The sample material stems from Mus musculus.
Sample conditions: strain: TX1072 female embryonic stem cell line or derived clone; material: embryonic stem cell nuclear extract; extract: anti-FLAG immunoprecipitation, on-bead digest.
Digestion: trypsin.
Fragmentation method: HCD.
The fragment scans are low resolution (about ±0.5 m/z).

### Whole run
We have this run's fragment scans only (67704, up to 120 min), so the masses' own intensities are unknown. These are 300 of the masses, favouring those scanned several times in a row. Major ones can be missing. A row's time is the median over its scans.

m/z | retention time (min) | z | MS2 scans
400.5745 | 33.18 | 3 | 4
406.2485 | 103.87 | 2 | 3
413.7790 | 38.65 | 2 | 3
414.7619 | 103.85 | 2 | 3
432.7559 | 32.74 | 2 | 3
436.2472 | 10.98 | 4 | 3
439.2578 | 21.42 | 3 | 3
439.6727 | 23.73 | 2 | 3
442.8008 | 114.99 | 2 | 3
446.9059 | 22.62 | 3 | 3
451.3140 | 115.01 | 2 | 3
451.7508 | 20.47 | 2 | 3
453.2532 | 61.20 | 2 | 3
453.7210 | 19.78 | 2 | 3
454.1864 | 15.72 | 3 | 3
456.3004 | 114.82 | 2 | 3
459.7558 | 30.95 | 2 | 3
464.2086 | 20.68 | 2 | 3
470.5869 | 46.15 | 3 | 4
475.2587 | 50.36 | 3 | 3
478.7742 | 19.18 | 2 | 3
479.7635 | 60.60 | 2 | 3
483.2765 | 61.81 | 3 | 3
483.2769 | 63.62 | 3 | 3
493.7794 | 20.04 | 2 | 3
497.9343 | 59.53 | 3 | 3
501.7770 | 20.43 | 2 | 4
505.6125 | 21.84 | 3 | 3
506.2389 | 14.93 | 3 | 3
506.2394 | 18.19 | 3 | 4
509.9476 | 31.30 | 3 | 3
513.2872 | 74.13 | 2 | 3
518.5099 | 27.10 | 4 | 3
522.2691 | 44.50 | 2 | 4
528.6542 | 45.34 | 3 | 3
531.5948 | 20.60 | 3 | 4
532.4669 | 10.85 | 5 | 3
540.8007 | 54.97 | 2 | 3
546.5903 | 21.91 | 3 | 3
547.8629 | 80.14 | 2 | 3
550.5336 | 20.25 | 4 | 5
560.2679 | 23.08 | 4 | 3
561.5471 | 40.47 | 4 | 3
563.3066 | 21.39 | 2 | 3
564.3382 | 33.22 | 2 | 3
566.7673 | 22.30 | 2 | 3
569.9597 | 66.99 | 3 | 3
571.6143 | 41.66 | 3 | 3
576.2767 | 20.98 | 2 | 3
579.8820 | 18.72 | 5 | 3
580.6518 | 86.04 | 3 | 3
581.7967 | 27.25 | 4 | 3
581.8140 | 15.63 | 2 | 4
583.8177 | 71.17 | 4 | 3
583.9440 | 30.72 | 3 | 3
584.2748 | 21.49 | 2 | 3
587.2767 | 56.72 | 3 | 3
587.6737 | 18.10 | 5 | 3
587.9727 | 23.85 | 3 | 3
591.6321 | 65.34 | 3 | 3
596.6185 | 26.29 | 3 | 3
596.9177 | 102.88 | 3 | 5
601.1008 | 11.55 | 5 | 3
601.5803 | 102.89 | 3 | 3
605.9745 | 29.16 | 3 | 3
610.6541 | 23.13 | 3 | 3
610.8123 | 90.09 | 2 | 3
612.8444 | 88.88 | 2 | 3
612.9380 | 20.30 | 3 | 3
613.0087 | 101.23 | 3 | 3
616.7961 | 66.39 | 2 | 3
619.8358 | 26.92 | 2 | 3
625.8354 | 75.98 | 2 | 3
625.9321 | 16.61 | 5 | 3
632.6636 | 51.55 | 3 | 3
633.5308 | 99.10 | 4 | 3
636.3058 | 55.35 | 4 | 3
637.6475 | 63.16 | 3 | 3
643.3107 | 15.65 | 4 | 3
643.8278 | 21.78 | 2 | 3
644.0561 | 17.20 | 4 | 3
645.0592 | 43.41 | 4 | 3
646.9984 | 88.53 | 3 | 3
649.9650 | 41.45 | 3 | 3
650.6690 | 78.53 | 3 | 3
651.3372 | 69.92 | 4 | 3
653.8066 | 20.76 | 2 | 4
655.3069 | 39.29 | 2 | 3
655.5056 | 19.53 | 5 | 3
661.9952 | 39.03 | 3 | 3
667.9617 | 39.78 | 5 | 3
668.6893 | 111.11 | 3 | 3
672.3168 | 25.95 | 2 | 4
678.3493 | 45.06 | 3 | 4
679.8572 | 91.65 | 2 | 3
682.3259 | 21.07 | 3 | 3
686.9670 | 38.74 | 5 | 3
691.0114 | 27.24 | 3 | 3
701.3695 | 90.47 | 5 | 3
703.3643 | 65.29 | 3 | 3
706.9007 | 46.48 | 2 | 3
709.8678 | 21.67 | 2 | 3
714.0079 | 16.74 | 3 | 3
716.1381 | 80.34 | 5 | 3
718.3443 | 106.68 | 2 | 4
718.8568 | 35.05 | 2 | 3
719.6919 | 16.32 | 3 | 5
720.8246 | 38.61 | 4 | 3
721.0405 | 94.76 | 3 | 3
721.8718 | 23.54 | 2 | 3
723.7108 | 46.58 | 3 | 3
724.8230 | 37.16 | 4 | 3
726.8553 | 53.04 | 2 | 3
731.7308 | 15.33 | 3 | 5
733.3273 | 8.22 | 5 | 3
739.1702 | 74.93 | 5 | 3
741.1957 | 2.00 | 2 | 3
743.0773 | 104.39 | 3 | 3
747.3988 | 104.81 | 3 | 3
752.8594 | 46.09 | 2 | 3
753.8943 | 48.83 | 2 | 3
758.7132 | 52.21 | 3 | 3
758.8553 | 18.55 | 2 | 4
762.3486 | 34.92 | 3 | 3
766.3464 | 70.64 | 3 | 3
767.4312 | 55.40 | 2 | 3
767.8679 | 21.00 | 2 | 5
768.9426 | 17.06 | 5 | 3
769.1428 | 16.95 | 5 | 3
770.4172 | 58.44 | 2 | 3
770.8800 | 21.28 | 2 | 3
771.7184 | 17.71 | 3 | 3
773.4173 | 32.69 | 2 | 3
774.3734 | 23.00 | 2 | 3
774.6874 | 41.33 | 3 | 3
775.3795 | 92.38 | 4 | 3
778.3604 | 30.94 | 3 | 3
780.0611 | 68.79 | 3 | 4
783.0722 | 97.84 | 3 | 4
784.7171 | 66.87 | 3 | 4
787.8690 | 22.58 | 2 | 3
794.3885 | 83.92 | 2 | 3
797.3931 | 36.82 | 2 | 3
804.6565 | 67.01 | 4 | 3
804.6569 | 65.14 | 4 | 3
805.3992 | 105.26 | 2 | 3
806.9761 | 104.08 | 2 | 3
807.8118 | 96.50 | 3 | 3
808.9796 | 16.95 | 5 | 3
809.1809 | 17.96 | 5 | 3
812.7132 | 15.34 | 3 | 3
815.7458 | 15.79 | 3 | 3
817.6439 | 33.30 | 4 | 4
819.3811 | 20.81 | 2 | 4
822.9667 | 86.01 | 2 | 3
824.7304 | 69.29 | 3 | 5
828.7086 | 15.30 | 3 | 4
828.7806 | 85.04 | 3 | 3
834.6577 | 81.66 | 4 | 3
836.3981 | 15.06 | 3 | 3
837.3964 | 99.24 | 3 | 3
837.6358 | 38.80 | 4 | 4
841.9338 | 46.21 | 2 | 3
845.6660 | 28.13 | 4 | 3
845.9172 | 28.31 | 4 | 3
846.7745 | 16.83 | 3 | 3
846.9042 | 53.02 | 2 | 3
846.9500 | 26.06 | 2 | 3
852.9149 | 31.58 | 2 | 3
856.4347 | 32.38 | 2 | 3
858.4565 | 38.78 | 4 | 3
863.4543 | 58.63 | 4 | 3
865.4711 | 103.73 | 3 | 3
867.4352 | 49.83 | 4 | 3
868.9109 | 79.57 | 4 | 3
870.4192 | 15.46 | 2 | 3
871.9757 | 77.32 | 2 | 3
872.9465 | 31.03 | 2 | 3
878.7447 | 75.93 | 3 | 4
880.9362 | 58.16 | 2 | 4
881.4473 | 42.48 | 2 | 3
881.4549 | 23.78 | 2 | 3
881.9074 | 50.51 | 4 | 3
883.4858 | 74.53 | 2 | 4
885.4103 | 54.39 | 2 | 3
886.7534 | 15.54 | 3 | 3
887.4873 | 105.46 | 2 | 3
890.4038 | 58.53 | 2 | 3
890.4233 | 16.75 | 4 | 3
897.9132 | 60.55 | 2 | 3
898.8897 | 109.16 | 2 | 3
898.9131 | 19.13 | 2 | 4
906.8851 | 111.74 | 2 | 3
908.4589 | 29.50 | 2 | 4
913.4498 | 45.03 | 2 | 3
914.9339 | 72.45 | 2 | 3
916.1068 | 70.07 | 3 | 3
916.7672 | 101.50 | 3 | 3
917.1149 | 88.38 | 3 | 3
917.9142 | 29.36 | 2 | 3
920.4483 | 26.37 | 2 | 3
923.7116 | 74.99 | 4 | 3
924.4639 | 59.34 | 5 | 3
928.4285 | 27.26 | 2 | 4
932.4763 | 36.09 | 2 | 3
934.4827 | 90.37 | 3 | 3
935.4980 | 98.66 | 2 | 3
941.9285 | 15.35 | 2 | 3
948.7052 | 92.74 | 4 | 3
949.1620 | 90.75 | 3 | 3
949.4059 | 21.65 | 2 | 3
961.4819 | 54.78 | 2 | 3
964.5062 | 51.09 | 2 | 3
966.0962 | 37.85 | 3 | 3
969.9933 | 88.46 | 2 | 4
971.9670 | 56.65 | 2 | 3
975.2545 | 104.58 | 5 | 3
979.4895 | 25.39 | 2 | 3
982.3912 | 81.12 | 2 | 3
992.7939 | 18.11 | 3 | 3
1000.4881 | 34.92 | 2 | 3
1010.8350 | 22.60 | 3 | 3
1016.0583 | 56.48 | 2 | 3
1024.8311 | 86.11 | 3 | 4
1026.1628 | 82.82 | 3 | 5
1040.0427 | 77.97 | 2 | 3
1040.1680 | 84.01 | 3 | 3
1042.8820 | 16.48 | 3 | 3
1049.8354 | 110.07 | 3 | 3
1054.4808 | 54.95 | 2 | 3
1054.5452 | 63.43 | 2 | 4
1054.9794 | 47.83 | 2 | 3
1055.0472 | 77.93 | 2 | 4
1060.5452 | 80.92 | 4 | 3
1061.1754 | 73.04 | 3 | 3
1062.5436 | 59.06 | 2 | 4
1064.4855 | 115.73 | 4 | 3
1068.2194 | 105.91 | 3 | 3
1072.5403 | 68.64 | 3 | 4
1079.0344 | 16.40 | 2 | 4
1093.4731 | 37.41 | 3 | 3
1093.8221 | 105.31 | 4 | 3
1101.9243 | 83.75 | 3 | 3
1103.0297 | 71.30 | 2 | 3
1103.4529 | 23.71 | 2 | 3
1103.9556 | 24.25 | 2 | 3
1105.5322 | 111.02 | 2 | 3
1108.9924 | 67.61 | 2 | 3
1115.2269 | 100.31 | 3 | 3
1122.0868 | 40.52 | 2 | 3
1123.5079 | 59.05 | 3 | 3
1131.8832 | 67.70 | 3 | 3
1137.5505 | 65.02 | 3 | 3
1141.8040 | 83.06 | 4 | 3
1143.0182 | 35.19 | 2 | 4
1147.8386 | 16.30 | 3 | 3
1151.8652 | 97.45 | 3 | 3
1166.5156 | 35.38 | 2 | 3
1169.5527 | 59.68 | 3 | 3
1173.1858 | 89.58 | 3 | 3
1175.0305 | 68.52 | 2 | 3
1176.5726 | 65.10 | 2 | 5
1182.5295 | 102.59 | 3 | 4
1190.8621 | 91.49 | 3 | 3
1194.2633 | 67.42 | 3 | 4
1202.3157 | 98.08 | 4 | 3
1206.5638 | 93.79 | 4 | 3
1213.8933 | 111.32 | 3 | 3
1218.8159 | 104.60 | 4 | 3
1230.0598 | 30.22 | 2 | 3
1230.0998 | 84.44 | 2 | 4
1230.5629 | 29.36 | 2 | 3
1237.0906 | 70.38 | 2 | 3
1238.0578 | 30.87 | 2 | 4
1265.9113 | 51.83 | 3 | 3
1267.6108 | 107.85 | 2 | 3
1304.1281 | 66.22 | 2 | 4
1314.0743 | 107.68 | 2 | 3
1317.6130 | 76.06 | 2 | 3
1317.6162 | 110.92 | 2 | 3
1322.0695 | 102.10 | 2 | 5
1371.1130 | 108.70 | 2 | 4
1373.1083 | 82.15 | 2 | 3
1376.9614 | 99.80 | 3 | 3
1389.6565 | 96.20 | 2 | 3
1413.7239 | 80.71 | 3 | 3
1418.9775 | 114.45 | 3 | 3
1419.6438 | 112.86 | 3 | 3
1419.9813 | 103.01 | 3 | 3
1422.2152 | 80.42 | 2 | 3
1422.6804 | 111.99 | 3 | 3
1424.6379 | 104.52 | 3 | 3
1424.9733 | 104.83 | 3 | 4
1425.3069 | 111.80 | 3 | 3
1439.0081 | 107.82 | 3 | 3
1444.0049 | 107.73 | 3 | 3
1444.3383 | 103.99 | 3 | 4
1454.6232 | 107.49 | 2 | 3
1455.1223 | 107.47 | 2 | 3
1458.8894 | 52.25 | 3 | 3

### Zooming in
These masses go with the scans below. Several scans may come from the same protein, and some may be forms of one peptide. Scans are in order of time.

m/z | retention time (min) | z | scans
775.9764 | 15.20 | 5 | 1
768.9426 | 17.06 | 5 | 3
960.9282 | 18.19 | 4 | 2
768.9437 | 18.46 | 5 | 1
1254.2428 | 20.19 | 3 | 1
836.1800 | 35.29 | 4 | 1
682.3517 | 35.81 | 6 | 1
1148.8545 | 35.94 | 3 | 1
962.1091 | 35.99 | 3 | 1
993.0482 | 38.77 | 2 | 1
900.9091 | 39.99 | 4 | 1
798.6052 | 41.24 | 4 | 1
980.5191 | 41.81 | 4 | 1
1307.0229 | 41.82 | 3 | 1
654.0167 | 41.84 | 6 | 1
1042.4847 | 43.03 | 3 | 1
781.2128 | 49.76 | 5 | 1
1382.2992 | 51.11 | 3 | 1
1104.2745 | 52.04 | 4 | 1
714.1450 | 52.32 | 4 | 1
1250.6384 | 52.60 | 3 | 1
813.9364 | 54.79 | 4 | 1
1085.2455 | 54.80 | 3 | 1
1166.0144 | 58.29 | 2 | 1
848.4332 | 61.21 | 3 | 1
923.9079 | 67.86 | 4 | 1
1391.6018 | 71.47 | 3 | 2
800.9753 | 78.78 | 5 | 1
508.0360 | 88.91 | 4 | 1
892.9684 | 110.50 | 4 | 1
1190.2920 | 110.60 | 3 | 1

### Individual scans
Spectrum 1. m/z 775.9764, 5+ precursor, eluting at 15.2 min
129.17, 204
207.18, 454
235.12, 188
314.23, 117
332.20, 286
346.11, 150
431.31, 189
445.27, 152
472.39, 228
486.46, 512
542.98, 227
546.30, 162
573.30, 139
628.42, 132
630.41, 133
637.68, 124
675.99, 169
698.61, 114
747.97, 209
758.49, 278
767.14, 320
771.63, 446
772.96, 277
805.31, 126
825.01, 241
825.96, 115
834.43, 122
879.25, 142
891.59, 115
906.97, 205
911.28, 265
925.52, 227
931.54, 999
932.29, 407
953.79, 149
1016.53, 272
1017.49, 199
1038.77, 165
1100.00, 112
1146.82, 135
Fragment ions:
805.31	y7+
1016.53	y9+ +PN
1038.77	y19++
931.54	y26+++
235.12	b2+ +SF
834.43	b8+
486.46	b9++ +H
542.98	b10++ +L
911.28	b26+++
129.17	y1-H2O+
346.11	b3-H2O+
207.18	a2+
1146.82	b22++ or y21++
1017.49	y9+ iso1
Plausible peptides: {"SFESKPSAHLPAGHHSEPAKPVHSQSQPNFSSYSSK at M+1": 0.65, "SFESKPSAHLPAGHHSEPAKPVHSQSQPN[Deamidated]FSSYSSK": 0.15, "SFESKPSAHLPAGHHSEPAKPVHSQSQ[Deamidated]PNFSSYSSK": 0.05, "none of these": 0.15}
Source protein: Tight junction protein 1 (Tjp1, P39447)

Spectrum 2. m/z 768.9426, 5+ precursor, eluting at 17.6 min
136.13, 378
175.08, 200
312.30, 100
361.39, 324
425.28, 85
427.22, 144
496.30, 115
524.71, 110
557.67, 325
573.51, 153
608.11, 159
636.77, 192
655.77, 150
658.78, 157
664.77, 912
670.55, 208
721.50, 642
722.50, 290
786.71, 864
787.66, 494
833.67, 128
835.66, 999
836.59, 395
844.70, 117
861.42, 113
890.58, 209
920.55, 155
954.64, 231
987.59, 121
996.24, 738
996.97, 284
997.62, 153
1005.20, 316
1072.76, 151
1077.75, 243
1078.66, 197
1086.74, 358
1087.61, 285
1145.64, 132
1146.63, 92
Fragment ions:
312.30	y2+ +HR
425.28	y3+ +I
496.30	y4+ +A
721.50	y6+ +PQ
361.39	y6++
920.55	y8+ +AQ
524.71	y9++ +Q
1145.64	y10+ +P
573.51	y10++
835.66	y14++
987.59	b9+
833.67	b15++
890.58	b16++ +N
954.64	b17++ +Q
636.77	b17+++
1005.20	b18++ +T
670.55	b18+++
1086.74	b19++ +Y
608.11	y11-H3PO4++
996.24	b18-H2O++
1077.75	b19-H2O++
175.08	y1+ or b2+
786.71	y14-H3PO4++ or y13++
136.13	Imm-Y
722.50	y6+ iso1
1146.63	y10+ iso1
Plausible peptides: {"SSEPVREDSSGMHHENQTYPPYS[Phospho]PQAQPQAIHR": 0.80, "SSEPVREDSSGMHHENQTYPPY[Phospho]SPQAQPQAIHR": 0.15}
These differ only in where the modification sits.
Source protein: Tight junction protein 1 (Tjp1, P39447)

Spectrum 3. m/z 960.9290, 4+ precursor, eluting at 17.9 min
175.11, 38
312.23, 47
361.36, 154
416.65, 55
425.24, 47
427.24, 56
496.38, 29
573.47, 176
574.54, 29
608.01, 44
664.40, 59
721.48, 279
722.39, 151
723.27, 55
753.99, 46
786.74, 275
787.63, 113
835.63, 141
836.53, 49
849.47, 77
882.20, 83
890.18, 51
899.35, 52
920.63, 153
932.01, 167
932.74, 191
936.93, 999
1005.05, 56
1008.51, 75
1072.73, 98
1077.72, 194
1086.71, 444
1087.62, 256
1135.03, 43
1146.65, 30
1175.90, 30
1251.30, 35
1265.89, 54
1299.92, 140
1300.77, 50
Fragment ions:
312.23	y2+ +HR
425.24	y3+ +I
496.38	y4+ +A
721.48	y6+ +PQ
361.36	y6++
849.47	y7+ +Q
920.63	y8+ +A
573.47	y10++ +PQ
835.63	y14++
1005.05	b18++
1086.71	b19++ +Y
1135.03	b20++ +P
932.01	b24+++
608.01	y11-H3PO4++
1077.72	b19-H2O++
1299.92	b23-H3PO4++
786.74	y14-H3PO4++ or y13++
722.39	y6+ iso1
Plausible peptides: {"SSEPVREDSSGMHHENQTYPPYS[Phospho]PQAQPQAIHR": 0.85, "none of these": 0.15}
Source protein: Tight junction protein 1 (Tjp1, P39447)

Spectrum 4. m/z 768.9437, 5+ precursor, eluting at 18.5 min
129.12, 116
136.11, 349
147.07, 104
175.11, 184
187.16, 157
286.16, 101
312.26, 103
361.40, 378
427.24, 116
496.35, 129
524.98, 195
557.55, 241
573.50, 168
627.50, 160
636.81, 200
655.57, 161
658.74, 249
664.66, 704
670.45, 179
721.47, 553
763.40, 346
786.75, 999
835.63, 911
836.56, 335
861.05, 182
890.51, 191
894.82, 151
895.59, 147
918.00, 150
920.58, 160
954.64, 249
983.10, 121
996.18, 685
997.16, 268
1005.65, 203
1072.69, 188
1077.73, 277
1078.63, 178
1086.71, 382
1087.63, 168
Same neutral mass as scan 3, in a different charge state. Shared peaks include that scan's b19++, y2+, y4+, y6+, y6++, y8+, y10++ and y14++.
Fragment ions:
312.26	y2+ +HR
496.35	y4+ +AI
721.47	y6+ +PQ
361.40	y6++
920.58	y8+ +AQ
524.98	y9++ +Q
573.50	y10++ +P
835.63	y14++
890.51	b16++
954.64	b17++ +Q
636.81	b17+++
670.45	b18+++ +T
1086.71	b19++ +Y
286.16	b3-H2O+
996.18	b18-H2O++
1077.73	b19-H2O++
147.07	a2+
175.11	y1+ or b2+
786.75	y14-H3PO4++ or y13++
136.11	Imm-Y
Plausible peptides: {"SSEPVREDSSGMHHENQTYPPYS[Phospho]PQAQPQAIHR": 0.60, "SSEPVREDSSGMHHENQTYPPY[Phospho]SPQAQPQAIHR": 0.25}
These differ only in where the modification sits.
Source protein: Tight junction protein 1 (Tjp1, P39447)

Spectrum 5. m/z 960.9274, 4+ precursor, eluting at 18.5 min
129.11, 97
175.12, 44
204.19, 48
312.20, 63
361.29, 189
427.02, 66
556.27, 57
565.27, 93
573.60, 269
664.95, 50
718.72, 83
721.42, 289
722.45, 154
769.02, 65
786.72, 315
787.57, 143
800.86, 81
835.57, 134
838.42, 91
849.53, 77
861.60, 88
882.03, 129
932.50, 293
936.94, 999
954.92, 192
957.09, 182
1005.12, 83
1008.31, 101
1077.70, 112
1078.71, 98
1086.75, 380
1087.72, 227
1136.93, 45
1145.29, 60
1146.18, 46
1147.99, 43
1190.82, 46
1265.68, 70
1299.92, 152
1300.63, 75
Same precursor as scan 3. The peaks in common include that scan's b18++, b19++, y2+, y6+, y6++, y7+, y10++ and y14++.
Fragment ions:
312.20	y2+ +HR
721.42	y6+
361.29	y6++
849.53	y7+ +Q
573.60	y10++ +PQA
835.57	y14++
1005.12	b18++
1086.75	b19++ +Y
1077.70	b19-H2O++
1299.92	b23-H3PO4++
1008.31	b27-H3PO4+++
786.72	y14-H3PO4++ or y13++
722.45	y6+ iso1
Plausible peptides: {"SSEPVREDSSGMHHENQTYPPYS[Phospho]PQAQPQAIHR": 0.75, "SSEPVREDSSGMHHENQTYPPY[Phospho]SPQAQPQAIHR": 0.15}
These differ only in where the modification sits.
Source protein: Tight junction protein 1 (Tjp1, P39447)

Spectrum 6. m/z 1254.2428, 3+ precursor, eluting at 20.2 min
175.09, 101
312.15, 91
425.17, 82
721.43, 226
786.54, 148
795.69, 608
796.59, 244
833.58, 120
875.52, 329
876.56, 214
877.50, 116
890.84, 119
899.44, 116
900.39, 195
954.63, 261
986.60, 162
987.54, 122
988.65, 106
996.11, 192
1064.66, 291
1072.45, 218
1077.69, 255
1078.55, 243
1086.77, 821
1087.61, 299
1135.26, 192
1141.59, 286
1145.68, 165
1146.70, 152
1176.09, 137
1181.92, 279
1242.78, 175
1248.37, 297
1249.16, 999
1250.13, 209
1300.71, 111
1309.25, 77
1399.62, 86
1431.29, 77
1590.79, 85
Against scan 3, the neutral mass is about 79.98 Da lighter. The peaks in common include scan 3's b19++, b20++, y2+, y3+ and y6+. Shifted by that mass, divided by the ion's charge: scan 3's y14++ to 795.69.
Fragment ions:
312.15	y2+ +HR
425.17	y3+ +I
721.43	y6+ +PQA
1145.68	y10+
795.69	y14++
1181.92	y20++
1431.29	y25++
900.39	b8+
1399.62	b13+
833.58	b15++ +HE
1086.77	b19++
1135.26	b20++ +P
996.11	b18-H2O++
1077.69	b19-H2O++
175.09	y1+ or b2+
954.63	b17++ or y25+++
1248.37	p-H2O+++
Plausible peptides: {"SSEPVREDSSGMHHENQTYPPYSPQAQPQAIHR": 0.90}
Source protein: Tight junction protein 1 (Tjp1, P39447)

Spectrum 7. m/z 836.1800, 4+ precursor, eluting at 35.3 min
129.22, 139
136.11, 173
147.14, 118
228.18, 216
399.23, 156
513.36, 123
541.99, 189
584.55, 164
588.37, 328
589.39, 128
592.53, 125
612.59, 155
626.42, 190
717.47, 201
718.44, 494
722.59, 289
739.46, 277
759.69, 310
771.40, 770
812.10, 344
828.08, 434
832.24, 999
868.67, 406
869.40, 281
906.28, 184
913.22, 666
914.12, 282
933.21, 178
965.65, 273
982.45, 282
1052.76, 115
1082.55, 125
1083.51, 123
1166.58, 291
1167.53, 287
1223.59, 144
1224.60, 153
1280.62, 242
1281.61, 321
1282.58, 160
Fragment ions:
147.14	y1+ +K
717.47	y6+
1082.55	y9+ +PTS[Phospho]
541.99	y9++
592.53	y10++ +T
913.22	y16++
868.67	y23+++
399.23	b3+ +FNH
513.36	b4+ +N
626.42	b5+ +L
739.46	b6+ +L
1052.76	b9+ +PSE
759.69	b13++
129.22	y1-H2O+
1166.58	y10-NH3+
1224.60	a11+
812.10	p-H3PO4++++
Plausible peptides: {"FNHNLLPSETVHKPELSSKTPTS[Phospho]PKTLMK": 0.80, "FNHNLLPSETVHKPELSSKTPT[Phospho]SPKTLMK": 0.05, "none of these": 0.15}
These differ only in where the modification sits.
Source protein: Tight junction protein 1 (Tjp1, P39447)

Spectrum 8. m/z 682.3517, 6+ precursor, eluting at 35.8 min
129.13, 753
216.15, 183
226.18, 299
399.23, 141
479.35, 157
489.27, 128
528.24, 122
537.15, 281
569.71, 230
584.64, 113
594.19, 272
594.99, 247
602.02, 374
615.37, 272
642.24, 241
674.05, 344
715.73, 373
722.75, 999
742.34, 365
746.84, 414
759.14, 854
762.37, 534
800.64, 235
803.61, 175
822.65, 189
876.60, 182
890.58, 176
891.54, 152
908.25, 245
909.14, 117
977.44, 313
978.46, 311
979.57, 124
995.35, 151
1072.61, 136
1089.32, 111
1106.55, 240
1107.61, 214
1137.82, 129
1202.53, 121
Fragment ions:
399.23	y3+ +HDK
528.24	y4+ +E
615.37	y5+ +S
762.37	y6+ +F
890.58	y7+ +Q
977.44	y8+ +S
489.27	y8++
1202.53	y10+ +PQ
602.02	y10++
876.60	y16++
1089.32	y21++
1137.82	y22++ +P
759.14	y22+++
1106.55	b10+
715.73	b13++ +PPE
800.64	b15++ +VA
908.25	b17++ +SK
742.34	b22+++
822.65	b25+++ +LAG
129.13	y1-H2O+
226.18	b2-H2O+
216.15	a2+
803.61	b24+++ or y14-H2O++
1107.61	b10+ iso1
Plausible peptides: {"KDVNDTASFKPPEVASKPPGASLAGPKPVPQSQFSEHDK at M+1": 0.85, "none of these": 0.15}
Source protein: Tight junction protein 1 (Tjp1, P39447)

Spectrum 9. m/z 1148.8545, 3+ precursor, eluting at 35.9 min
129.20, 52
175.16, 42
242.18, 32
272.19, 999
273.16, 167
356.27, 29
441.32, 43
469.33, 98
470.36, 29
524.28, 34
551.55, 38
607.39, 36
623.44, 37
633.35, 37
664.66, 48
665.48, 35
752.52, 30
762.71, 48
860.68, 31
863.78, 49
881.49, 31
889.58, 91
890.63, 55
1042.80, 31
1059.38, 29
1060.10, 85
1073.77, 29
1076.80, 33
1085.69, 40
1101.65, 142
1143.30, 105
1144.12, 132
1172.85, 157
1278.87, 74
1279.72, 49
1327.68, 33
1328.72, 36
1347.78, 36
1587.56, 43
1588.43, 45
Fragment ions:
175.16	y1+ +R
272.19	y2+ +P
524.28	y4+ +HD
623.44	y5+ +V
881.49	y7+ +EE
1059.38	y18++
1172.85	y20++ +PE
356.27	b3+ +KVQ
469.33	b4+ +I
665.48	b6+ +PV
752.52	b7+ +S
889.58	b8+ +H
1101.65	b10+ +PD
551.55	b10++
1327.68	b12+ +PE
1042.80	b19++
470.36	b4+ iso1
890.63	b8+ iso1
Plausible peptides: {"KVQIPVSHPDPEPVSDNEDDSYDEEVHDPR": 0.99}
Source protein: Tight junction protein 1 (Tjp1, P39447)

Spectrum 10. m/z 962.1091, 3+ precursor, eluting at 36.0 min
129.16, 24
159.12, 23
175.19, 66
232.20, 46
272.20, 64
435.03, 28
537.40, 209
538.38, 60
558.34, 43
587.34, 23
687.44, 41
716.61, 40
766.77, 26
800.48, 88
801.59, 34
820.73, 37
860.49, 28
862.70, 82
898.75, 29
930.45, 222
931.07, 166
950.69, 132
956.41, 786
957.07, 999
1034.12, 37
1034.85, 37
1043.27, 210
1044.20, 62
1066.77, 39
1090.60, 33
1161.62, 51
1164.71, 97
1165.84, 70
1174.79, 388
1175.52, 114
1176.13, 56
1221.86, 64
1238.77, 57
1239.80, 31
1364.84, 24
Fragment ions:
175.19	y1+ +R
537.40	y4+ +QFS
1090.60	y9+
1161.62	y10+ +A
930.45	y15++
1043.27	y17++ +QP
1221.86	y20++ +DLE
558.34	b5+
800.48	b7+ +LE
716.61	b12++
862.70	b14++ +YE
1066.77	b18++
1174.79	b20++ +TD
1238.77	b21++ +Q
1034.12	y17-H2O++
956.41	p-H2O+++
538.38	y4+ iso1
801.59	b7+ iso1
Plausible peptides: {"QASRDLEQPSYRYEASSYTDQFSR": 0.90}
Source protein: a variant or close relative of Tight junction protein 1 (Tjp1, P39447)

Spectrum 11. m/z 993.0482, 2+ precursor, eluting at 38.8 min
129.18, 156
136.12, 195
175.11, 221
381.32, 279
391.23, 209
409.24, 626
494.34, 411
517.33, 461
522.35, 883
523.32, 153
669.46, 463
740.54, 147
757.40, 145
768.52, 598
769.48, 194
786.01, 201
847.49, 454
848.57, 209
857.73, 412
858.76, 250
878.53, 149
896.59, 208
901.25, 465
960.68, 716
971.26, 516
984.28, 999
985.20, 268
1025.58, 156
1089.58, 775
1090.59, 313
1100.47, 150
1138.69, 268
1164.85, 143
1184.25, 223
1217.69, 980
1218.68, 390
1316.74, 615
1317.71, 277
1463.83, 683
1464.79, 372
Fragment ions:
175.11	y1+ +R
517.33	y5+
847.49	y8+ +SQD
960.68	y9+ +I
1089.58	y10+ +E
1217.69	y11+ +K
1316.74	y12+ +V
1463.83	y13+ +F
857.73	y15++ +HI
901.25	y16++ +S
409.24	b4+
522.35	b5+ +I
669.46	b6+ +F
768.52	b7+ +V
896.59	b8+ +K
1025.58	b9+ +E
1138.69	b10+ +I
391.23	b4-H2O+
878.53	b8-H2O+
381.32	a4+
494.34	a5+
740.54	a7+
984.28	p-H2O++
523.32	b5+ iso1
769.48	b7+ iso1
848.57	y8+ iso1
1090.59	y10+ iso1
1218.68	y11+ iso1
1317.71	y12+ iso1
1464.79	y13+ iso1
Plausible peptides: {"LASHIFVKEISQDSLAAR": 0.99}
Source protein: Tight junction protein 1 (Tjp1, P39447)

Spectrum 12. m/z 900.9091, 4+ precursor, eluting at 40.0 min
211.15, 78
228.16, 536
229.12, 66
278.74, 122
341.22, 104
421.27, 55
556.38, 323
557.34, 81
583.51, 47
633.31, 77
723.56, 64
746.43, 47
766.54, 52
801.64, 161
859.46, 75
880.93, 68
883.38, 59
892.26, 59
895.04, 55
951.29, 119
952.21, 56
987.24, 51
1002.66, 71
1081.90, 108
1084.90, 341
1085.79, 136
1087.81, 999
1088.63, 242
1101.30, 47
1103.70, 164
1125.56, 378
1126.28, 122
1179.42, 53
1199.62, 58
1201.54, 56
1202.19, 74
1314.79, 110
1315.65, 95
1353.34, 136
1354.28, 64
Fragment ions:
556.38	y5+
278.74	y5++
583.51	y10++
880.93	y15++
1002.66	y17++ +NE
1103.70	y19++ +SD
1201.54	y21++ +PV
801.64	y21+++
1314.79	y23++ +PE
1087.81	y29+++
1125.56	y30+++ +I
228.16	b2+ +VQ
341.22	b3+ +I
1199.62	b11+
211.15	b2-NH3+
421.27	b4-NH3+
1081.90	y29-H2O+++ or y29-NH3+++
557.34	y5+ iso1
Plausible peptides: {"VQIPVSHPDPEPVSDNEDDSYDEEVHDPRAGR": 0.90}
Source protein: Tight junction protein 1 (Tjp1, P39447)

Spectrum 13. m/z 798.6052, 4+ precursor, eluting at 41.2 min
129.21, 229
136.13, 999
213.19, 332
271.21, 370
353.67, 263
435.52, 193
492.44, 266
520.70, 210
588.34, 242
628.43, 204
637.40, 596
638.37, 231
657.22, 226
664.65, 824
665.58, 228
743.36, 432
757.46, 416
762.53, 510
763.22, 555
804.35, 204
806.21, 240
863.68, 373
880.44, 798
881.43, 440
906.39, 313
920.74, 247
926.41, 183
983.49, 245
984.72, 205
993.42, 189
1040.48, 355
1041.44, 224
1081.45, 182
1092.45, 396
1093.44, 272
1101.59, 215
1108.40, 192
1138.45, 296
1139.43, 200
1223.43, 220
Against scan 9, the neutral mass is about 253.15 Da lighter. Recurring here: scan 9's b10+. Moved by the same mass: that scan's y4+ to 271.21 (y2+ here), y7+ to 628.43 (y5+ here).
Fragment ions:
271.21	y2+ +HD
628.43	y5+ +EEV
743.36	y6+ +D
906.39	y7+ +Y
993.42	y8+ +S
1108.40	y9+ +D
1223.43	y10+ +D
1101.59	b10+
664.65	b12++ +PE
762.53	b14++ +PV
806.21	b15++ +S
863.68	b16++ +D
920.74	b17++ +N
657.22	b18+++ +E
136.13	Imm-Y
Plausible peptides: {"KVQIPVSHPDPEPVSDNEDDSYDEEVHD": 0.99}
Source protein: Tight junction protein 1 (Tjp1, P39447)

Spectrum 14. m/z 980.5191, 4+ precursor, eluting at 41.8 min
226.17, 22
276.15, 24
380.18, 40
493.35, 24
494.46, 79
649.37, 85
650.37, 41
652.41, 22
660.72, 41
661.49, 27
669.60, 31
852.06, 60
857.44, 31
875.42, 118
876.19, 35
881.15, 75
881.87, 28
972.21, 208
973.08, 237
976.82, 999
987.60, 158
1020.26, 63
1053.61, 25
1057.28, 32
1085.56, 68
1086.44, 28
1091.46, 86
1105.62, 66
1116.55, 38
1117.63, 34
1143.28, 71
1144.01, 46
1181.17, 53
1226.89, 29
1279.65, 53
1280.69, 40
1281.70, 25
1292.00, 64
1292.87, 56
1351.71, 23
Fragment ions:
276.15	y2+ +EK
649.37	y5+ +PYI
987.60	y8+ +PQL
494.46	y8++
1116.55	y9+ +E
1279.65	y10+ +Y
380.18	b3+ +QNH
493.35	b4+ +I
669.60	b12++
226.17	b2-NH3+
972.21	b26-H2O+++
650.37	y5+ iso1
1117.63	y9+ iso1
1280.69	y10+ iso1
Plausible peptides: {"QNHILKQPALGHPGQRPDKEPNLAYEPQLPYIEK": 0.90}
Source protein: Tight junction protein 1 (Tjp1, P39447)

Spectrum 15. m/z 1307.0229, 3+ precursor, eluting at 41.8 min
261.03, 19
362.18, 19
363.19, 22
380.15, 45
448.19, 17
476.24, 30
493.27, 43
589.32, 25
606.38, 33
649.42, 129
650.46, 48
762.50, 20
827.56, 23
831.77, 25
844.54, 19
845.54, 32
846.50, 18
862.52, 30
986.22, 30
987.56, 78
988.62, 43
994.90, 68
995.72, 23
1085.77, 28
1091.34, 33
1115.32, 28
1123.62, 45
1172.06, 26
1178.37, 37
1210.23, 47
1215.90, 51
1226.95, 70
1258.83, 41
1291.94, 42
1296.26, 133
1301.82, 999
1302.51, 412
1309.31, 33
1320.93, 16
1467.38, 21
The same neutral mass as scan 14, in a different charge state and at about the same time. The peaks in common include scan 14's b3+, b4+, y5+ and y8+.
Fragment ions:
649.42	y5+
762.50	y6+ +L
987.56	y8+ +PQ
1291.94	y22++
380.15	b3+ +QNH
493.27	b4+ +I
606.38	b5+ +L
862.52	b7+ +KQ
362.18	b3-H2O+
363.19	b3-NH3+
476.24	b4-NH3+
589.32	b5-NH3+
844.54	b7-H2O+
845.54	b7-NH3+
650.46	y5+ iso1
846.50	b7-NH3+ iso1
988.62	y8+ iso1
Plausible peptides: {"QNHILKQPALGHPGQRPDKEPNLAYEPQLPYIEK": 0.90}
Source protein: Tight junction protein 1 (Tjp1, P39447)

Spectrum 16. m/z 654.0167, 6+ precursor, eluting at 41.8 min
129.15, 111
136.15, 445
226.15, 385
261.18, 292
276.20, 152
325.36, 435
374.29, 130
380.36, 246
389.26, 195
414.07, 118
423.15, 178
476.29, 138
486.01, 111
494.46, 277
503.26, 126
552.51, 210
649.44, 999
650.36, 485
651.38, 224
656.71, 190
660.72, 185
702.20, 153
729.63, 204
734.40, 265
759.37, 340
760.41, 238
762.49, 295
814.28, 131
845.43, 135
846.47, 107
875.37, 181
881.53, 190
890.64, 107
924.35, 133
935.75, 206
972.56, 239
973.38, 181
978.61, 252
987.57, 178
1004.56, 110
Same neutral mass as scan 14, in a different charge state and at about the same time. Shared peaks include scan 14's b3+, y2+, y5+, y8+ and y8++.
Fragment ions:
276.20	y2+ +EK
389.26	y3+ +I
552.51	y4+ +Y
649.44	y5+ +P
325.36	y5++
762.49	y6+ +L
890.64	y7+ +Q
987.57	y8+ +P
494.46	y8++
380.36	b3+ +QNH
734.40	b6+ +ILK
129.15	y1-H2O+
226.15	b2-NH3+
476.29	b4-NH3+
845.43	b7-NH3+
136.15	Imm-Y
650.36	y5+ iso1
Plausible peptides: {"QNHILKQPALGHPGQRPDKEPNLAYEPQLPYIEK": 0.90}
Source protein: Tight junction protein 1 (Tjp1, P39447)

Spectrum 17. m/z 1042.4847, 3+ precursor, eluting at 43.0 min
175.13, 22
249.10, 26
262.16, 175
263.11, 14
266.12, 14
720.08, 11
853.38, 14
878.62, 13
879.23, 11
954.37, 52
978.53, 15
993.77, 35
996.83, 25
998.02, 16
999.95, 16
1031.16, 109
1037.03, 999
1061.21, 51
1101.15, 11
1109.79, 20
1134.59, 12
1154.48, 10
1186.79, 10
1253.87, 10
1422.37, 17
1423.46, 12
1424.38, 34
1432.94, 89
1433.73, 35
Fragment ions:
175.13	y1+ +R
262.16	y2+ +S
1134.59	y10+
1031.16	y17++
954.37	y24+++
266.12	b2+ +QH
996.83	b16++
1061.21	b17++ +E
1432.94	b24++
249.10	b2-NH3+
Plausible peptides: {"QHPEEASERGYFQRFEEPAPLSYDSR": 0.90}
Source protein: Tight junction protein 1 (Tjp1, P39447)

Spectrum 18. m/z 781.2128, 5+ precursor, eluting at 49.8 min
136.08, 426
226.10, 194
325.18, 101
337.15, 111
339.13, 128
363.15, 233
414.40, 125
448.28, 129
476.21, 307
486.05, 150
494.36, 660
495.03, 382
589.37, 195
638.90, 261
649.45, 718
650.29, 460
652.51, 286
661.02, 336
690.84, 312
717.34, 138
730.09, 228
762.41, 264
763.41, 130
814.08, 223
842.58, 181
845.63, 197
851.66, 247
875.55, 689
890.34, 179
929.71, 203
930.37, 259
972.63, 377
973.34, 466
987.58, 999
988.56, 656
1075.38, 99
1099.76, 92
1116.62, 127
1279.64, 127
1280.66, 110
Against scan 15, the neutral mass is about 17.02 Da lighter. Shared peaks include scan 15's y5+, y6+ and y8+. Moved by the same mass: scan 15's b3+ to 363.15, b4+ to 476.21, b5+ to 589.37.
Fragment ions:
649.45	y5+
325.18	y5++
762.41	y6+ +L
987.58	y8+ +PQ
494.36	y8++
1116.62	y9+ +E
1279.64	y10+ +Y
226.10	b2+ +[Gln->pyro-Glu]-QN
363.15	b3+ +H
476.21	b4+ +I
589.37	b5+ +L
717.34	b6+ +K
661.02	b12++
814.08	b22+++
851.66	b23+++ +L
875.55	b24+++ +A
929.71	b25+++ +Y
972.63	b26+++ +E
448.28	a4+
845.63	b7+ or b23-H2O+++
136.08	Imm-Y
763.41	y6+ iso1
988.56	y8+ iso1
1280.66	y10+ iso1
Plausible peptides: {"[Gln->pyro-Glu]-QNHILKQPALGHPGQRPDKEPNLAYEPQLPYIEK": 0.90}
Source protein: Tight junction protein 1 (Tjp1, P39447)

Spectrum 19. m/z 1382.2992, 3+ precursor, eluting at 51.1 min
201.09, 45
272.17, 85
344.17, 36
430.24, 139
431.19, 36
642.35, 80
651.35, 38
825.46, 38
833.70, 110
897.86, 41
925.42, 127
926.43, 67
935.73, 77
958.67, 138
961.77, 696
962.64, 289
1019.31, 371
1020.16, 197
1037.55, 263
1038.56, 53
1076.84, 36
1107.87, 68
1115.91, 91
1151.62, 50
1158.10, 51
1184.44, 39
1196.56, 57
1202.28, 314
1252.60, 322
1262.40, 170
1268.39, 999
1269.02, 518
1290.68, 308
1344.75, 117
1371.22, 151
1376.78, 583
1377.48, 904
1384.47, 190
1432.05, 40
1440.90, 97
Fragment ions:
272.17	y2+ +PR
651.35	y5+ +NQH
833.70	y13++
961.77	y15++ +KQ
1019.31	y16++ +D
1076.84	y17++ +D
1158.10	y18++ +Y
1290.68	y30+++
430.24	b7++
1151.62	b9+ +YE
1377.48	b11-NH3+
Plausible peptides: {"FEDRIPTYEDQWSYYDDKQPYQPRPFENQHPR": 0.90}
Source protein: Tight junction protein 1 (Tjp1, P39447)

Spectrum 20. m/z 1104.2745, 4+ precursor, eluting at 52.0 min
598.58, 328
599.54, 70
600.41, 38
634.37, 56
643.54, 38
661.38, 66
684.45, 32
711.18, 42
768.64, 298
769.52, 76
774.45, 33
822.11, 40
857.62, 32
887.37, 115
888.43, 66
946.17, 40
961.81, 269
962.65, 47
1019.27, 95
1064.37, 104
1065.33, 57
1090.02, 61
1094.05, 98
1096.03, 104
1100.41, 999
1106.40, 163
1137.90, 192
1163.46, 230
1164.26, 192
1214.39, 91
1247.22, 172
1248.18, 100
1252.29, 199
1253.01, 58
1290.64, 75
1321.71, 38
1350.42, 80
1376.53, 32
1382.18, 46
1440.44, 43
Fragment ions:
961.81	y15++
1019.27	y16++ +D
1440.44	y22++
1252.29	y29+++
661.38	b5+
768.64	b12++
1247.22	b19++
634.37	y5-NH3+
1163.46	b27+++ or y9-NH3+
Plausible peptides: {"LRFEDRIPTYEDQWSYYDDKQPYQPRPFENQHPR": 0.90}
Source protein: Tight junction protein 1 (Tjp1, P39447)

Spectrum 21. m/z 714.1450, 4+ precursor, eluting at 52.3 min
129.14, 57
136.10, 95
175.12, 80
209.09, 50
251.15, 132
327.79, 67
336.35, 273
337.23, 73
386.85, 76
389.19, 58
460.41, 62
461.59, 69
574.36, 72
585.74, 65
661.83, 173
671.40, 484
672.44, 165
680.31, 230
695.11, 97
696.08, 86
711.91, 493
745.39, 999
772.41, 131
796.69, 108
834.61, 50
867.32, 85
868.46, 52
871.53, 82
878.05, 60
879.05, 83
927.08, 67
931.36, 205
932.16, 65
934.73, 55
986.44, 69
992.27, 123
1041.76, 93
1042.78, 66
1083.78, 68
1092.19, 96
Fragment ions:
175.12	y1+ +R
389.19	y3+ +VD
460.41	y4+ +A
574.36	y5+ +N
671.40	y6+ +P
336.35	y6++
772.41	y7+ +T
386.85	y7++
871.53	y8+ +V
986.44	y9+ +D
711.91	y19+++
251.15	b2+ +LH
834.61	b7+
878.05	b15++
934.73	b16++ +L
992.27	b17++ +D
661.83	b17+++
1041.76	b18++ +V
695.11	b18+++
1092.19	b19++ +T
672.44	y6+ iso1
Plausible peptides: {"LHTIKQIIDQDKHALLDVTPNAVDR": 0.99}
Source protein: Tight junction protein 1 (Tjp1, P39447)

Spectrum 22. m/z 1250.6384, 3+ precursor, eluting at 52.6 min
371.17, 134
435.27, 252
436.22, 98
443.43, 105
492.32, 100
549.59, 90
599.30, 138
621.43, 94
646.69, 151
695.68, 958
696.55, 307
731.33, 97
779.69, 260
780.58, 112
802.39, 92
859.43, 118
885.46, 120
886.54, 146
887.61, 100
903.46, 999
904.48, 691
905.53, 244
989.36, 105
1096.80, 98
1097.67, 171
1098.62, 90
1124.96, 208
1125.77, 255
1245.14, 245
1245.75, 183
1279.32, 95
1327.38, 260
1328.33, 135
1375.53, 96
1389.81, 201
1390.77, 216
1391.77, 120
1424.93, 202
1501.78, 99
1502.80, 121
Fragment ions:
371.17	y3+ +HSK
621.43	y5+ +HI
1389.81	y13+
695.68	y13++
779.69	y15++ +PA
1124.96	y21++
1327.38	y25++
435.27	b3+ +RYD
731.33	b6+ +PAQ
802.39	b7+ +A
903.46	b8+ +T
1097.67	b10+ +PP
549.59	b10++
1501.78	b14+
989.36	b18++
886.54	b8-NH3+
646.69	y18+++ or b12++
885.46	b8-H2O+ or y25+++
436.22	b3+ iso1
904.48	b8+ iso1
1098.62	b10+ iso1
1390.77	y13+ iso1
Plausible peptides: {"RYDPAQATPPPPPLPSQYSQ[Deamidated]PAPPLSSSSLHIHSK": 0.45, "RYDPAQATPPPPPLPSQ[Deamidated]YSQPAPPLSSSSLHIHSK": 0.20, "none of these": 0.35}
These differ only in where the modification sits.
Source protein: Tight junction protein 1 (Tjp1, P39447), if the peptide is right

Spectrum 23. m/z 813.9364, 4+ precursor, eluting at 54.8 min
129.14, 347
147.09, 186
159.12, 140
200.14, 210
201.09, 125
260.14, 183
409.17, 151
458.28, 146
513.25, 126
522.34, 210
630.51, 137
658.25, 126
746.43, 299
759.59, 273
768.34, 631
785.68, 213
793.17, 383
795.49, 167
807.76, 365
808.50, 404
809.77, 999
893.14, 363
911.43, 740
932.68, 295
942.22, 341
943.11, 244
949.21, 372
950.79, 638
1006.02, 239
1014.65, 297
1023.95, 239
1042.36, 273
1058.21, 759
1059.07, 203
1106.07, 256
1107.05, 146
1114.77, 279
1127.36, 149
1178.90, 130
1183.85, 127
Relative to scan 11, the neutral mass is about 1267.63 Da heavier. The peaks in common include scan 11's b4+, b5+ and b7+.
Fragment ions:
147.09	y1+ +K
260.14	y2+ +L
458.28	y4+ +VV
630.51	y6+ +GD
759.59	y7+ +E
793.17	y15++
893.14	y17++ +SL
950.79	y18++ +D
1014.65	y19++ +Q
1058.21	y20++ +S
911.43	y25+++
949.21	y26+++ +I
1023.95	y28+++ +SH
409.17	b4+
522.34	b5+ +I
768.34	b7+ +FV
513.25	b9++ +KE
1127.36	b21++
1183.85	b22++ +I
932.68	b26+++
129.14	y1-H2O+
1114.77	y10+ or y21++
809.77	p-H2O++++
Plausible peptides: {"LASHIFVKEISQDSLAARDGNIQEGDVVLK": 0.99}
Source protein: Tight junction protein 1 (Tjp1, P39447)

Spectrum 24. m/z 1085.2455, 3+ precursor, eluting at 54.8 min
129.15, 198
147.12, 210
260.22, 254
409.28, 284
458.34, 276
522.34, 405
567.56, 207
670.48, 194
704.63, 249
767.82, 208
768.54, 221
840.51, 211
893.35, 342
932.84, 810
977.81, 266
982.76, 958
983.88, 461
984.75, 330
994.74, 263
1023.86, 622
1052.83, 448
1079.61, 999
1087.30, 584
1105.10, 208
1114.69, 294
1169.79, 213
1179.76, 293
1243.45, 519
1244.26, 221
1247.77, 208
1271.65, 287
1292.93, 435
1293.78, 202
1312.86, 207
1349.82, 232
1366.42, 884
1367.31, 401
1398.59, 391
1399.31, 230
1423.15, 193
Fragment ions:
147.12	y1+ +K
260.22	y2+ +L
458.34	y4+ +VV
1114.69	y10+
893.35	y17++
1243.45	y23++
1292.93	y24++ +V
1366.42	y25++ +F
1423.15	y26++ +I
994.74	y27+++ +H
1023.86	y28+++ +S
409.28	b4+
522.34	b5+ +I
768.54	b7+ +FV
1247.77	b23++
1398.59	b26++ +EGD
932.84	b26+++
129.15	y1-H2O+
840.51	y16-H2O++
Plausible peptides: {"LASHIFVKEISQDSLAARDGNIQEGDVVLK at M+1": 0.40, "LASHIFVKEISQDSLAARDGN[Deamidated]IQEGDVVLK": 0.25, "LASHIFVKEISQDSLAARDGNIQ[Deamidated]EGDVVLK": 0.15, "LASHIFVKEISQ[Deamidated]DSLAARDGNIQEGDVVLK": 0.05, "none of these": 0.15}
Source protein: Tight junction protein 1 (Tjp1, P39447)

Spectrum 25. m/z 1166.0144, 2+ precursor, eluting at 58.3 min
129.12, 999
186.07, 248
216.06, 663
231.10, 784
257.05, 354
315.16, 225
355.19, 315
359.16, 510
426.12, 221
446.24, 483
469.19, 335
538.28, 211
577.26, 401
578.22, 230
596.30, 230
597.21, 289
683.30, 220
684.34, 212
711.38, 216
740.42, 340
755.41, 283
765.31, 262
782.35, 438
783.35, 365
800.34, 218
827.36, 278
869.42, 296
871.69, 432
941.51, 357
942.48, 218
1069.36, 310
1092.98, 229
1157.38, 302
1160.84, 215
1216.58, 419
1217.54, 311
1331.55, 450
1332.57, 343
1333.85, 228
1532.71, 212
Fragment ions:
231.10	y2+ +PD
359.16	y3+ +K
446.24	y4+ +S
577.26	y5+ +M
740.42	y6+ +Y
827.36	y7+ +S
941.51	y8+ +N
1069.36	y9+ +Q
1216.58	y10+ +F
1331.55	y11+ +D
129.12	b2+ +GA
257.05	b3+ +Q
800.34	b9+
1092.98	y20-H2O++
426.12	b5-NH3+
596.30	b7-H2O+
597.21	b7-NH3+
683.30	b8-H2O+
782.35	b9-H2O+
869.42	b10-H2O+
1157.38	p-H2O++
942.48	y8+ iso1
1217.54	y10+ iso1
1332.57	y11+ iso1
Plausible peptides: {"GAQGEGNSVSLDFQNSYMSKPD": 0.99}
Source protein: Tight junction protein 1 (Tjp1, P39447)

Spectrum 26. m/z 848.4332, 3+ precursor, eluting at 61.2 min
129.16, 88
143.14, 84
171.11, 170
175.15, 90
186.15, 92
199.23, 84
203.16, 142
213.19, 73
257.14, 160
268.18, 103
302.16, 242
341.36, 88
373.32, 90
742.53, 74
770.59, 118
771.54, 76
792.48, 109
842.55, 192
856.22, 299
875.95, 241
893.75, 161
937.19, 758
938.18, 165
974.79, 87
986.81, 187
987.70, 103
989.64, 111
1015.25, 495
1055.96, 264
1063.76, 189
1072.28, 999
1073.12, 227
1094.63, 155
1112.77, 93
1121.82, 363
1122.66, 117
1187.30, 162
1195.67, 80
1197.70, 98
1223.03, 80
Fragment ions:
842.55	y7+
989.64	y8+ +F
1197.70	y10+ +HA
770.59	y13++ +NVE
893.75	y15++ +MD
937.19	y16++ +S
986.81	y17++ +V
1015.25	y18++ +G
1072.28	y19++ +N
1121.82	y20++ +V
1187.30	y21++ +M
1223.03	y22++ +A
171.11	b2+ +VA
302.16	b3+ +M
742.53	b14++
129.16	y1-H2O+
143.14	a2+
373.32	a4+
1055.96	b20-NH3++ or b20-H2O++
Plausible peptides: {"VAMVNGVSMDNVEHAFAVQQLRK": 0.99}
Source protein: Tight junction protein 1 (Tjp1, P39447)

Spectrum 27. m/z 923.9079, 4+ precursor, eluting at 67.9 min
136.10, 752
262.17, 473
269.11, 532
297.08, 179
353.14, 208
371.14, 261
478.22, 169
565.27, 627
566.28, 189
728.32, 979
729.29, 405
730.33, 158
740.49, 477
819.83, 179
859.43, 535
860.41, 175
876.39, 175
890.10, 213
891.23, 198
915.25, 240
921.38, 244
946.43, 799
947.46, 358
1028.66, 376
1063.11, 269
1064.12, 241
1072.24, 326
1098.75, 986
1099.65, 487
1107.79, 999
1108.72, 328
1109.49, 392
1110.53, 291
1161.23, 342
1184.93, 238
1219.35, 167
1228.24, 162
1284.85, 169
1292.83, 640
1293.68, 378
Fragment ions: none
Plausible peptides: unidentified

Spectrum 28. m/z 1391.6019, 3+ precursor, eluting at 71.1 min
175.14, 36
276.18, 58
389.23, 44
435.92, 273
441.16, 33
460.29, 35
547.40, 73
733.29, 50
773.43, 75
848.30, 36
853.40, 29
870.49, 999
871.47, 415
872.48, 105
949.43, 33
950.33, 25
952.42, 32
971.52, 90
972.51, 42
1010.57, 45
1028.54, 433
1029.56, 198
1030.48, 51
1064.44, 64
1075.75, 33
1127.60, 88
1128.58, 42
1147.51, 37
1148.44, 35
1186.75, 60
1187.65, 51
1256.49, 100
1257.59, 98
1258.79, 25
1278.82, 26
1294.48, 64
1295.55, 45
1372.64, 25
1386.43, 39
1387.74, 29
Fragment ions:
175.14	y1+ +R
276.18	y2+ +T
389.23	y3+ +I
460.29	y4+ +A
547.40	y5+ +S
773.43	y7+ +PE
870.49	y8+ +P
435.92	y8++
971.52	y9+ +T
1028.54	y10+ +G
1127.60	y11+ +V
441.16	b4+
733.29	b6+ +YE
848.30	b7+ +D
949.43	b8+ +T
1064.44	b9+ +D
1294.48	b11+ +TE
853.40	y8-NH3+
1010.57	y10-H2O+
1147.51	b10-H2O+
1256.49	y12+ or y23-H2O++
871.47	y8+ iso1
950.33	b8+ iso1
1029.56	y10+ iso1
1128.58	y11+ iso1
1295.55	b11+ iso1
Plausible peptides: {"HTSDYEDTDTEGGAYTDQELDETLNDEVGTPPESAITR at M+1": 0.85, "none of these": 0.15}
Source protein: Tight junction protein 1 (Tjp1, P39447)

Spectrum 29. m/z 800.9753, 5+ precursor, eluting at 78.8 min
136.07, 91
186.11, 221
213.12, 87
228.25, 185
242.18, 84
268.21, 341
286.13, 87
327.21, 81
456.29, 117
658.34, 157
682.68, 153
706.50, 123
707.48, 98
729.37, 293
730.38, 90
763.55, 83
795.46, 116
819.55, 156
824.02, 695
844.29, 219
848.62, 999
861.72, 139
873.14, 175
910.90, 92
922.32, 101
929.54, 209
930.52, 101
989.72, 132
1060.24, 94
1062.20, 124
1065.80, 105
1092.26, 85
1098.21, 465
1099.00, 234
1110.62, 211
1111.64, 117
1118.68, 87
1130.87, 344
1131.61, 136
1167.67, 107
Fragment ions:
456.29	y4+
658.34	y6+ +SD
729.37	y7+ +A
929.54	y9+ +SL
1060.24	y29+++
1130.87	y31+++ +PD
910.90	b18++
268.21	b3-H2O+
286.13	b3+ or y5++
1098.21	y30+++ or y31-H3PO4+++
730.38	y7+ iso1
930.52	y9+ iso1
Plausible peptides: {"ATLLNVPDLSDSIHSANASERDDIS[Phospho]EIQSLASDHSGR": 0.20, "ATLLNVPDLSDSIHSANAS[Phospho]ERDDISEIQSLASDHSGR": 0.15, "ATLLNVPDLSDSIHS[Phospho]ANASERDDISEIQSLASDHSGR": 0.15, "ATLLNVPDLSDS[Phospho]IHSANASERDDISEIQSLASDHSGR": 0.15, "none of these": 0.35}
These differ only in where the modification sits.
Source protein: Tight junction protein 1 (Tjp1, P39447), if the peptide is right

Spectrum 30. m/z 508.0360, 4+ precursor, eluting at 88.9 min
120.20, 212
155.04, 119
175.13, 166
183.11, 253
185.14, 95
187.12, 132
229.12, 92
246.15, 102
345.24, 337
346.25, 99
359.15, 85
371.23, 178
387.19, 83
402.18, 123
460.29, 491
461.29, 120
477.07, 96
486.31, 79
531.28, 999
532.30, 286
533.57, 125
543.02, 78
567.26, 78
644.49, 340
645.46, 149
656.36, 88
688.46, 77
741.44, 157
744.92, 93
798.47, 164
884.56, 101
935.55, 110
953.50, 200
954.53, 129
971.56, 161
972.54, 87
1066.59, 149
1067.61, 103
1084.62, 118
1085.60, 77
Fragment ions:
175.13	y1+ +R
246.15	y2+ +A
345.24	y3+ +V
460.29	y4+ +D
531.28	y5+ +A
644.49	y6+ +I
741.44	y7+ +P
371.23	y7++
798.47	y8+ +G
971.56	b9+
486.31	b9++
1084.62	b10+ +I
543.02	b10++
229.12	y2-NH3+
183.11	b2-H2O+
387.19	b4-H2O+
656.36	b6-H2O+
953.50	b9-H2O+
1066.59	b10-H2O+
120.20	Imm-F
461.29	y4+ iso1
532.30	y5+ iso1
645.46	y6+ iso1
954.53	b9-H2O+ iso1
972.54	b9+ iso1
1067.61	b10-H2O+ iso1
1085.60	b10+ iso1
Plausible peptides: {"EAGFLRPVTIFGPIADVAR": 0.99}
Source protein: Tight junction protein 1 (Tjp1, P39447)

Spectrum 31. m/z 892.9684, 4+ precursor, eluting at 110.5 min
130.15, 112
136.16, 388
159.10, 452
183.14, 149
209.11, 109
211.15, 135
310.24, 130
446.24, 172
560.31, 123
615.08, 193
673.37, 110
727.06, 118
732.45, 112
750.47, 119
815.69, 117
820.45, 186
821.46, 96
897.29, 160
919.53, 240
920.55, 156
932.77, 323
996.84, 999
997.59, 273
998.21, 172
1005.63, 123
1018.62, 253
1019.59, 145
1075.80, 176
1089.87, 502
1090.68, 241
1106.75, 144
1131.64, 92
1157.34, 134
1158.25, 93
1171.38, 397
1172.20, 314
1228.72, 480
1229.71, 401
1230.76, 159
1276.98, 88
Fragment ions:
446.24	y4+
560.31	y5+ +N
673.37	y6+ +L
820.45	y7+ +F
919.53	y8+ +V
1018.62	y9+ +V
1228.72	y11+ +PI
209.11	b2+ +HA
750.47	b7+
815.69	b15++
897.29	b16++ +Y
932.77	b17++ +A
996.84	b18++ +Q
1089.87	b19++ +W
727.06	b19+++
1171.38	b20++ +Y
130.15	y1-NH3+
732.45	b7-H2O+
615.08	y11++ or b12-H2O++
1131.64	y10+ or b11+
136.16	Imm-Y
159.10	Imm-W
821.46	y7+ iso1
920.55	y8+ iso1
1019.59	y9+ iso1
1229.71	y11+ iso1
Plausible peptides: {"HALLDVTPNAVDRLNYAQWYPIVVFLNPDSK": 0.99}
Source protein: Tight junction protein 1 (Tjp1, P39447)

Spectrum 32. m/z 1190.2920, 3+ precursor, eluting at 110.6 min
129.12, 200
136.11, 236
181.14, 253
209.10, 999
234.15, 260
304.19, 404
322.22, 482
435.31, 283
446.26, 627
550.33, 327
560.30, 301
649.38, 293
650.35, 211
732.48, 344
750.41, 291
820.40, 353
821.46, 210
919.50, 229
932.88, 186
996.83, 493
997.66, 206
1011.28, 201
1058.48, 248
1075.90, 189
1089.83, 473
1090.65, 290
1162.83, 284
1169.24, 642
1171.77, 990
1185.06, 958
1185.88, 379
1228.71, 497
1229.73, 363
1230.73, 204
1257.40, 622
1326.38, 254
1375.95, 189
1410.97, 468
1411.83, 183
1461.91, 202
The same neutral mass as scan 31, at another charge and at about the same time. Shared peaks include scan 31's b17++, b18++, b19++, y4+, y5+, y7+, y8+ and y11+.
Fragment ions:
234.15	y2+ +SK
446.26	y4+ +PD
560.30	y5+ +N
820.40	y7+ +FL
919.50	y8+ +V
1228.71	y11+ +PIV
209.10	b2+ +HA
322.22	b3+ +L
435.31	b4+ +L
550.33	b5+ +D
649.38	b6+ +V
750.41	b7+ +T
932.88	b17++
996.83	b18++ +Q
1089.83	b19++ +W
129.12	y1-H2O+
304.19	b3-H2O+
732.48	b7-H2O+
181.14	a2+
136.11	Imm-Y
821.46	y7+ iso1
1229.73	y11+ iso1
Plausible peptides: {"HALLDVTPNAVDRLNYAQWYPIVVFLNPDSK": 0.99}
Source protein: Tight junction protein 1 (Tjp1, P39447)

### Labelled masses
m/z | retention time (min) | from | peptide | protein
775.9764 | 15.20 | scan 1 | SFESKPSAHLPAGHHSEPAKPVHSQSQPNFSSYSSK at M+1 (modification uncertain) | Tjp1
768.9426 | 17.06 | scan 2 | SSEPVREDSSGMHHENQTYPPYS[Phospho]PQAQPQAIHR (site uncertain) | Tjp1
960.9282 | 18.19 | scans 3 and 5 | SSEPVREDSSGMHHENQTYPPYS[Phospho]PQAQPQAIHR | Tjp1
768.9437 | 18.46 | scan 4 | SSEPVREDSSGMHHENQTYPPYS[Phospho]PQAQPQAIHR (site uncertain) | Tjp1
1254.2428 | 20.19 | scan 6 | SSEPVREDSSGMHHENQTYPPYSPQAQPQAIHR | Tjp1
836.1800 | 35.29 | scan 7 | FNHNLLPSETVHKPELSSKTPTS[Phospho]PKTLMK (site uncertain) | Tjp1
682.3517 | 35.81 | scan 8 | KDVNDTASFKPPEVASKPPGASLAGPKPVPQSQFSEHDK at M+1 | Tjp1
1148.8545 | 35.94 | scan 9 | KVQIPVSHPDPEPVSDNEDDSYDEEVHDPR | Tjp1
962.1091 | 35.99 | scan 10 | QASRDLEQPSYRYEASSYTDQFSR | a variant or close relative of Tjp1
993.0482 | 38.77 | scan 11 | LASHIFVKEISQDSLAAR | Tjp1
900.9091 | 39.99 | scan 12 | VQIPVSHPDPEPVSDNEDDSYDEEVHDPRAGR | Tjp1
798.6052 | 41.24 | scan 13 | KVQIPVSHPDPEPVSDNEDDSYDEEVHD | Tjp1
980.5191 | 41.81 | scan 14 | QNHILKQPALGHPGQRPDKEPNLAYEPQLPYIEK | Tjp1
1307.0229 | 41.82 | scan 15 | QNHILKQPALGHPGQRPDKEPNLAYEPQLPYIEK | Tjp1
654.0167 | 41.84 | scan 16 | QNHILKQPALGHPGQRPDKEPNLAYEPQLPYIEK | Tjp1
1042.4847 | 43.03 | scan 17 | QHPEEASERGYFQRFEEPAPLSYDSR | Tjp1
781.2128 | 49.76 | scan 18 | [Gln->pyro-Glu]-QNHILKQPALGHPGQRPDKEPNLAYEPQLPYIEK | Tjp1
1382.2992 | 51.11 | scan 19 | FEDRIPTYEDQWSYYDDKQPYQPRPFENQHPR | Tjp1
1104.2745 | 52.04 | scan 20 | LRFEDRIPTYEDQWSYYDDKQPYQPRPFENQHPR | Tjp1
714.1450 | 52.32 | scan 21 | LHTIKQIIDQDKHALLDVTPNAVDR | Tjp1
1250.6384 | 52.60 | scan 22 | RYDPAQATPPPPPLPSQYSQ[Deamidated]PAPPLSSSSLHIHSK (only a guess) | Tjp1, if the peptide is right
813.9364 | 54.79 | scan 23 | LASHIFVKEISQDSLAARDGNIQEGDVVLK | Tjp1
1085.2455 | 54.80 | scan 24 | LASHIFVKEISQDSLAARDGNIQEGDVVLK at M+1 (modification uncertain) | Tjp1
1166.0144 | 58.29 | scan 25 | GAQGEGNSVSLDFQNSYMSKPD | Tjp1
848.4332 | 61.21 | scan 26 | VAMVNGVSMDNVEHAFAVQQLRK | Tjp1
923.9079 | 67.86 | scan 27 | unlabelled | -
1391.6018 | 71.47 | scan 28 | HTSDYEDTDTEGGAYTDQELDETLNDEVGTPPESAITR at M+1 | Tjp1
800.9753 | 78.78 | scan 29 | ATLLNVPDLSDSIHSANASERDDIS[Phospho]EIQSLASDHSGR (only a guess) | Tjp1, if the peptide is right
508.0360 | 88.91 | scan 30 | EAGFLRPVTIFGPIADVAR | Tjp1
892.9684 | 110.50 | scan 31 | HALLDVTPNAVDRLNYAQWYPIVVFLNPDSK | Tjp1
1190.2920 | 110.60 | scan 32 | HALLDVTPNAVDRLNYAQWYPIVVFLNPDSK | Tjp1

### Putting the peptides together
- Scans 1, 2, 3, 4, 5, 6, 7, 8, 9, 10, 11, 12, 13, 14, 15, 16, 17, 18, 19, 20, 21, 23, 24, 25, 26, 28, 30, 31 and 32: 20 peptides of Tight junction protein 1 (Tjp1, P39447) or of its close relatives. Scans 22 and 29 may belong here too.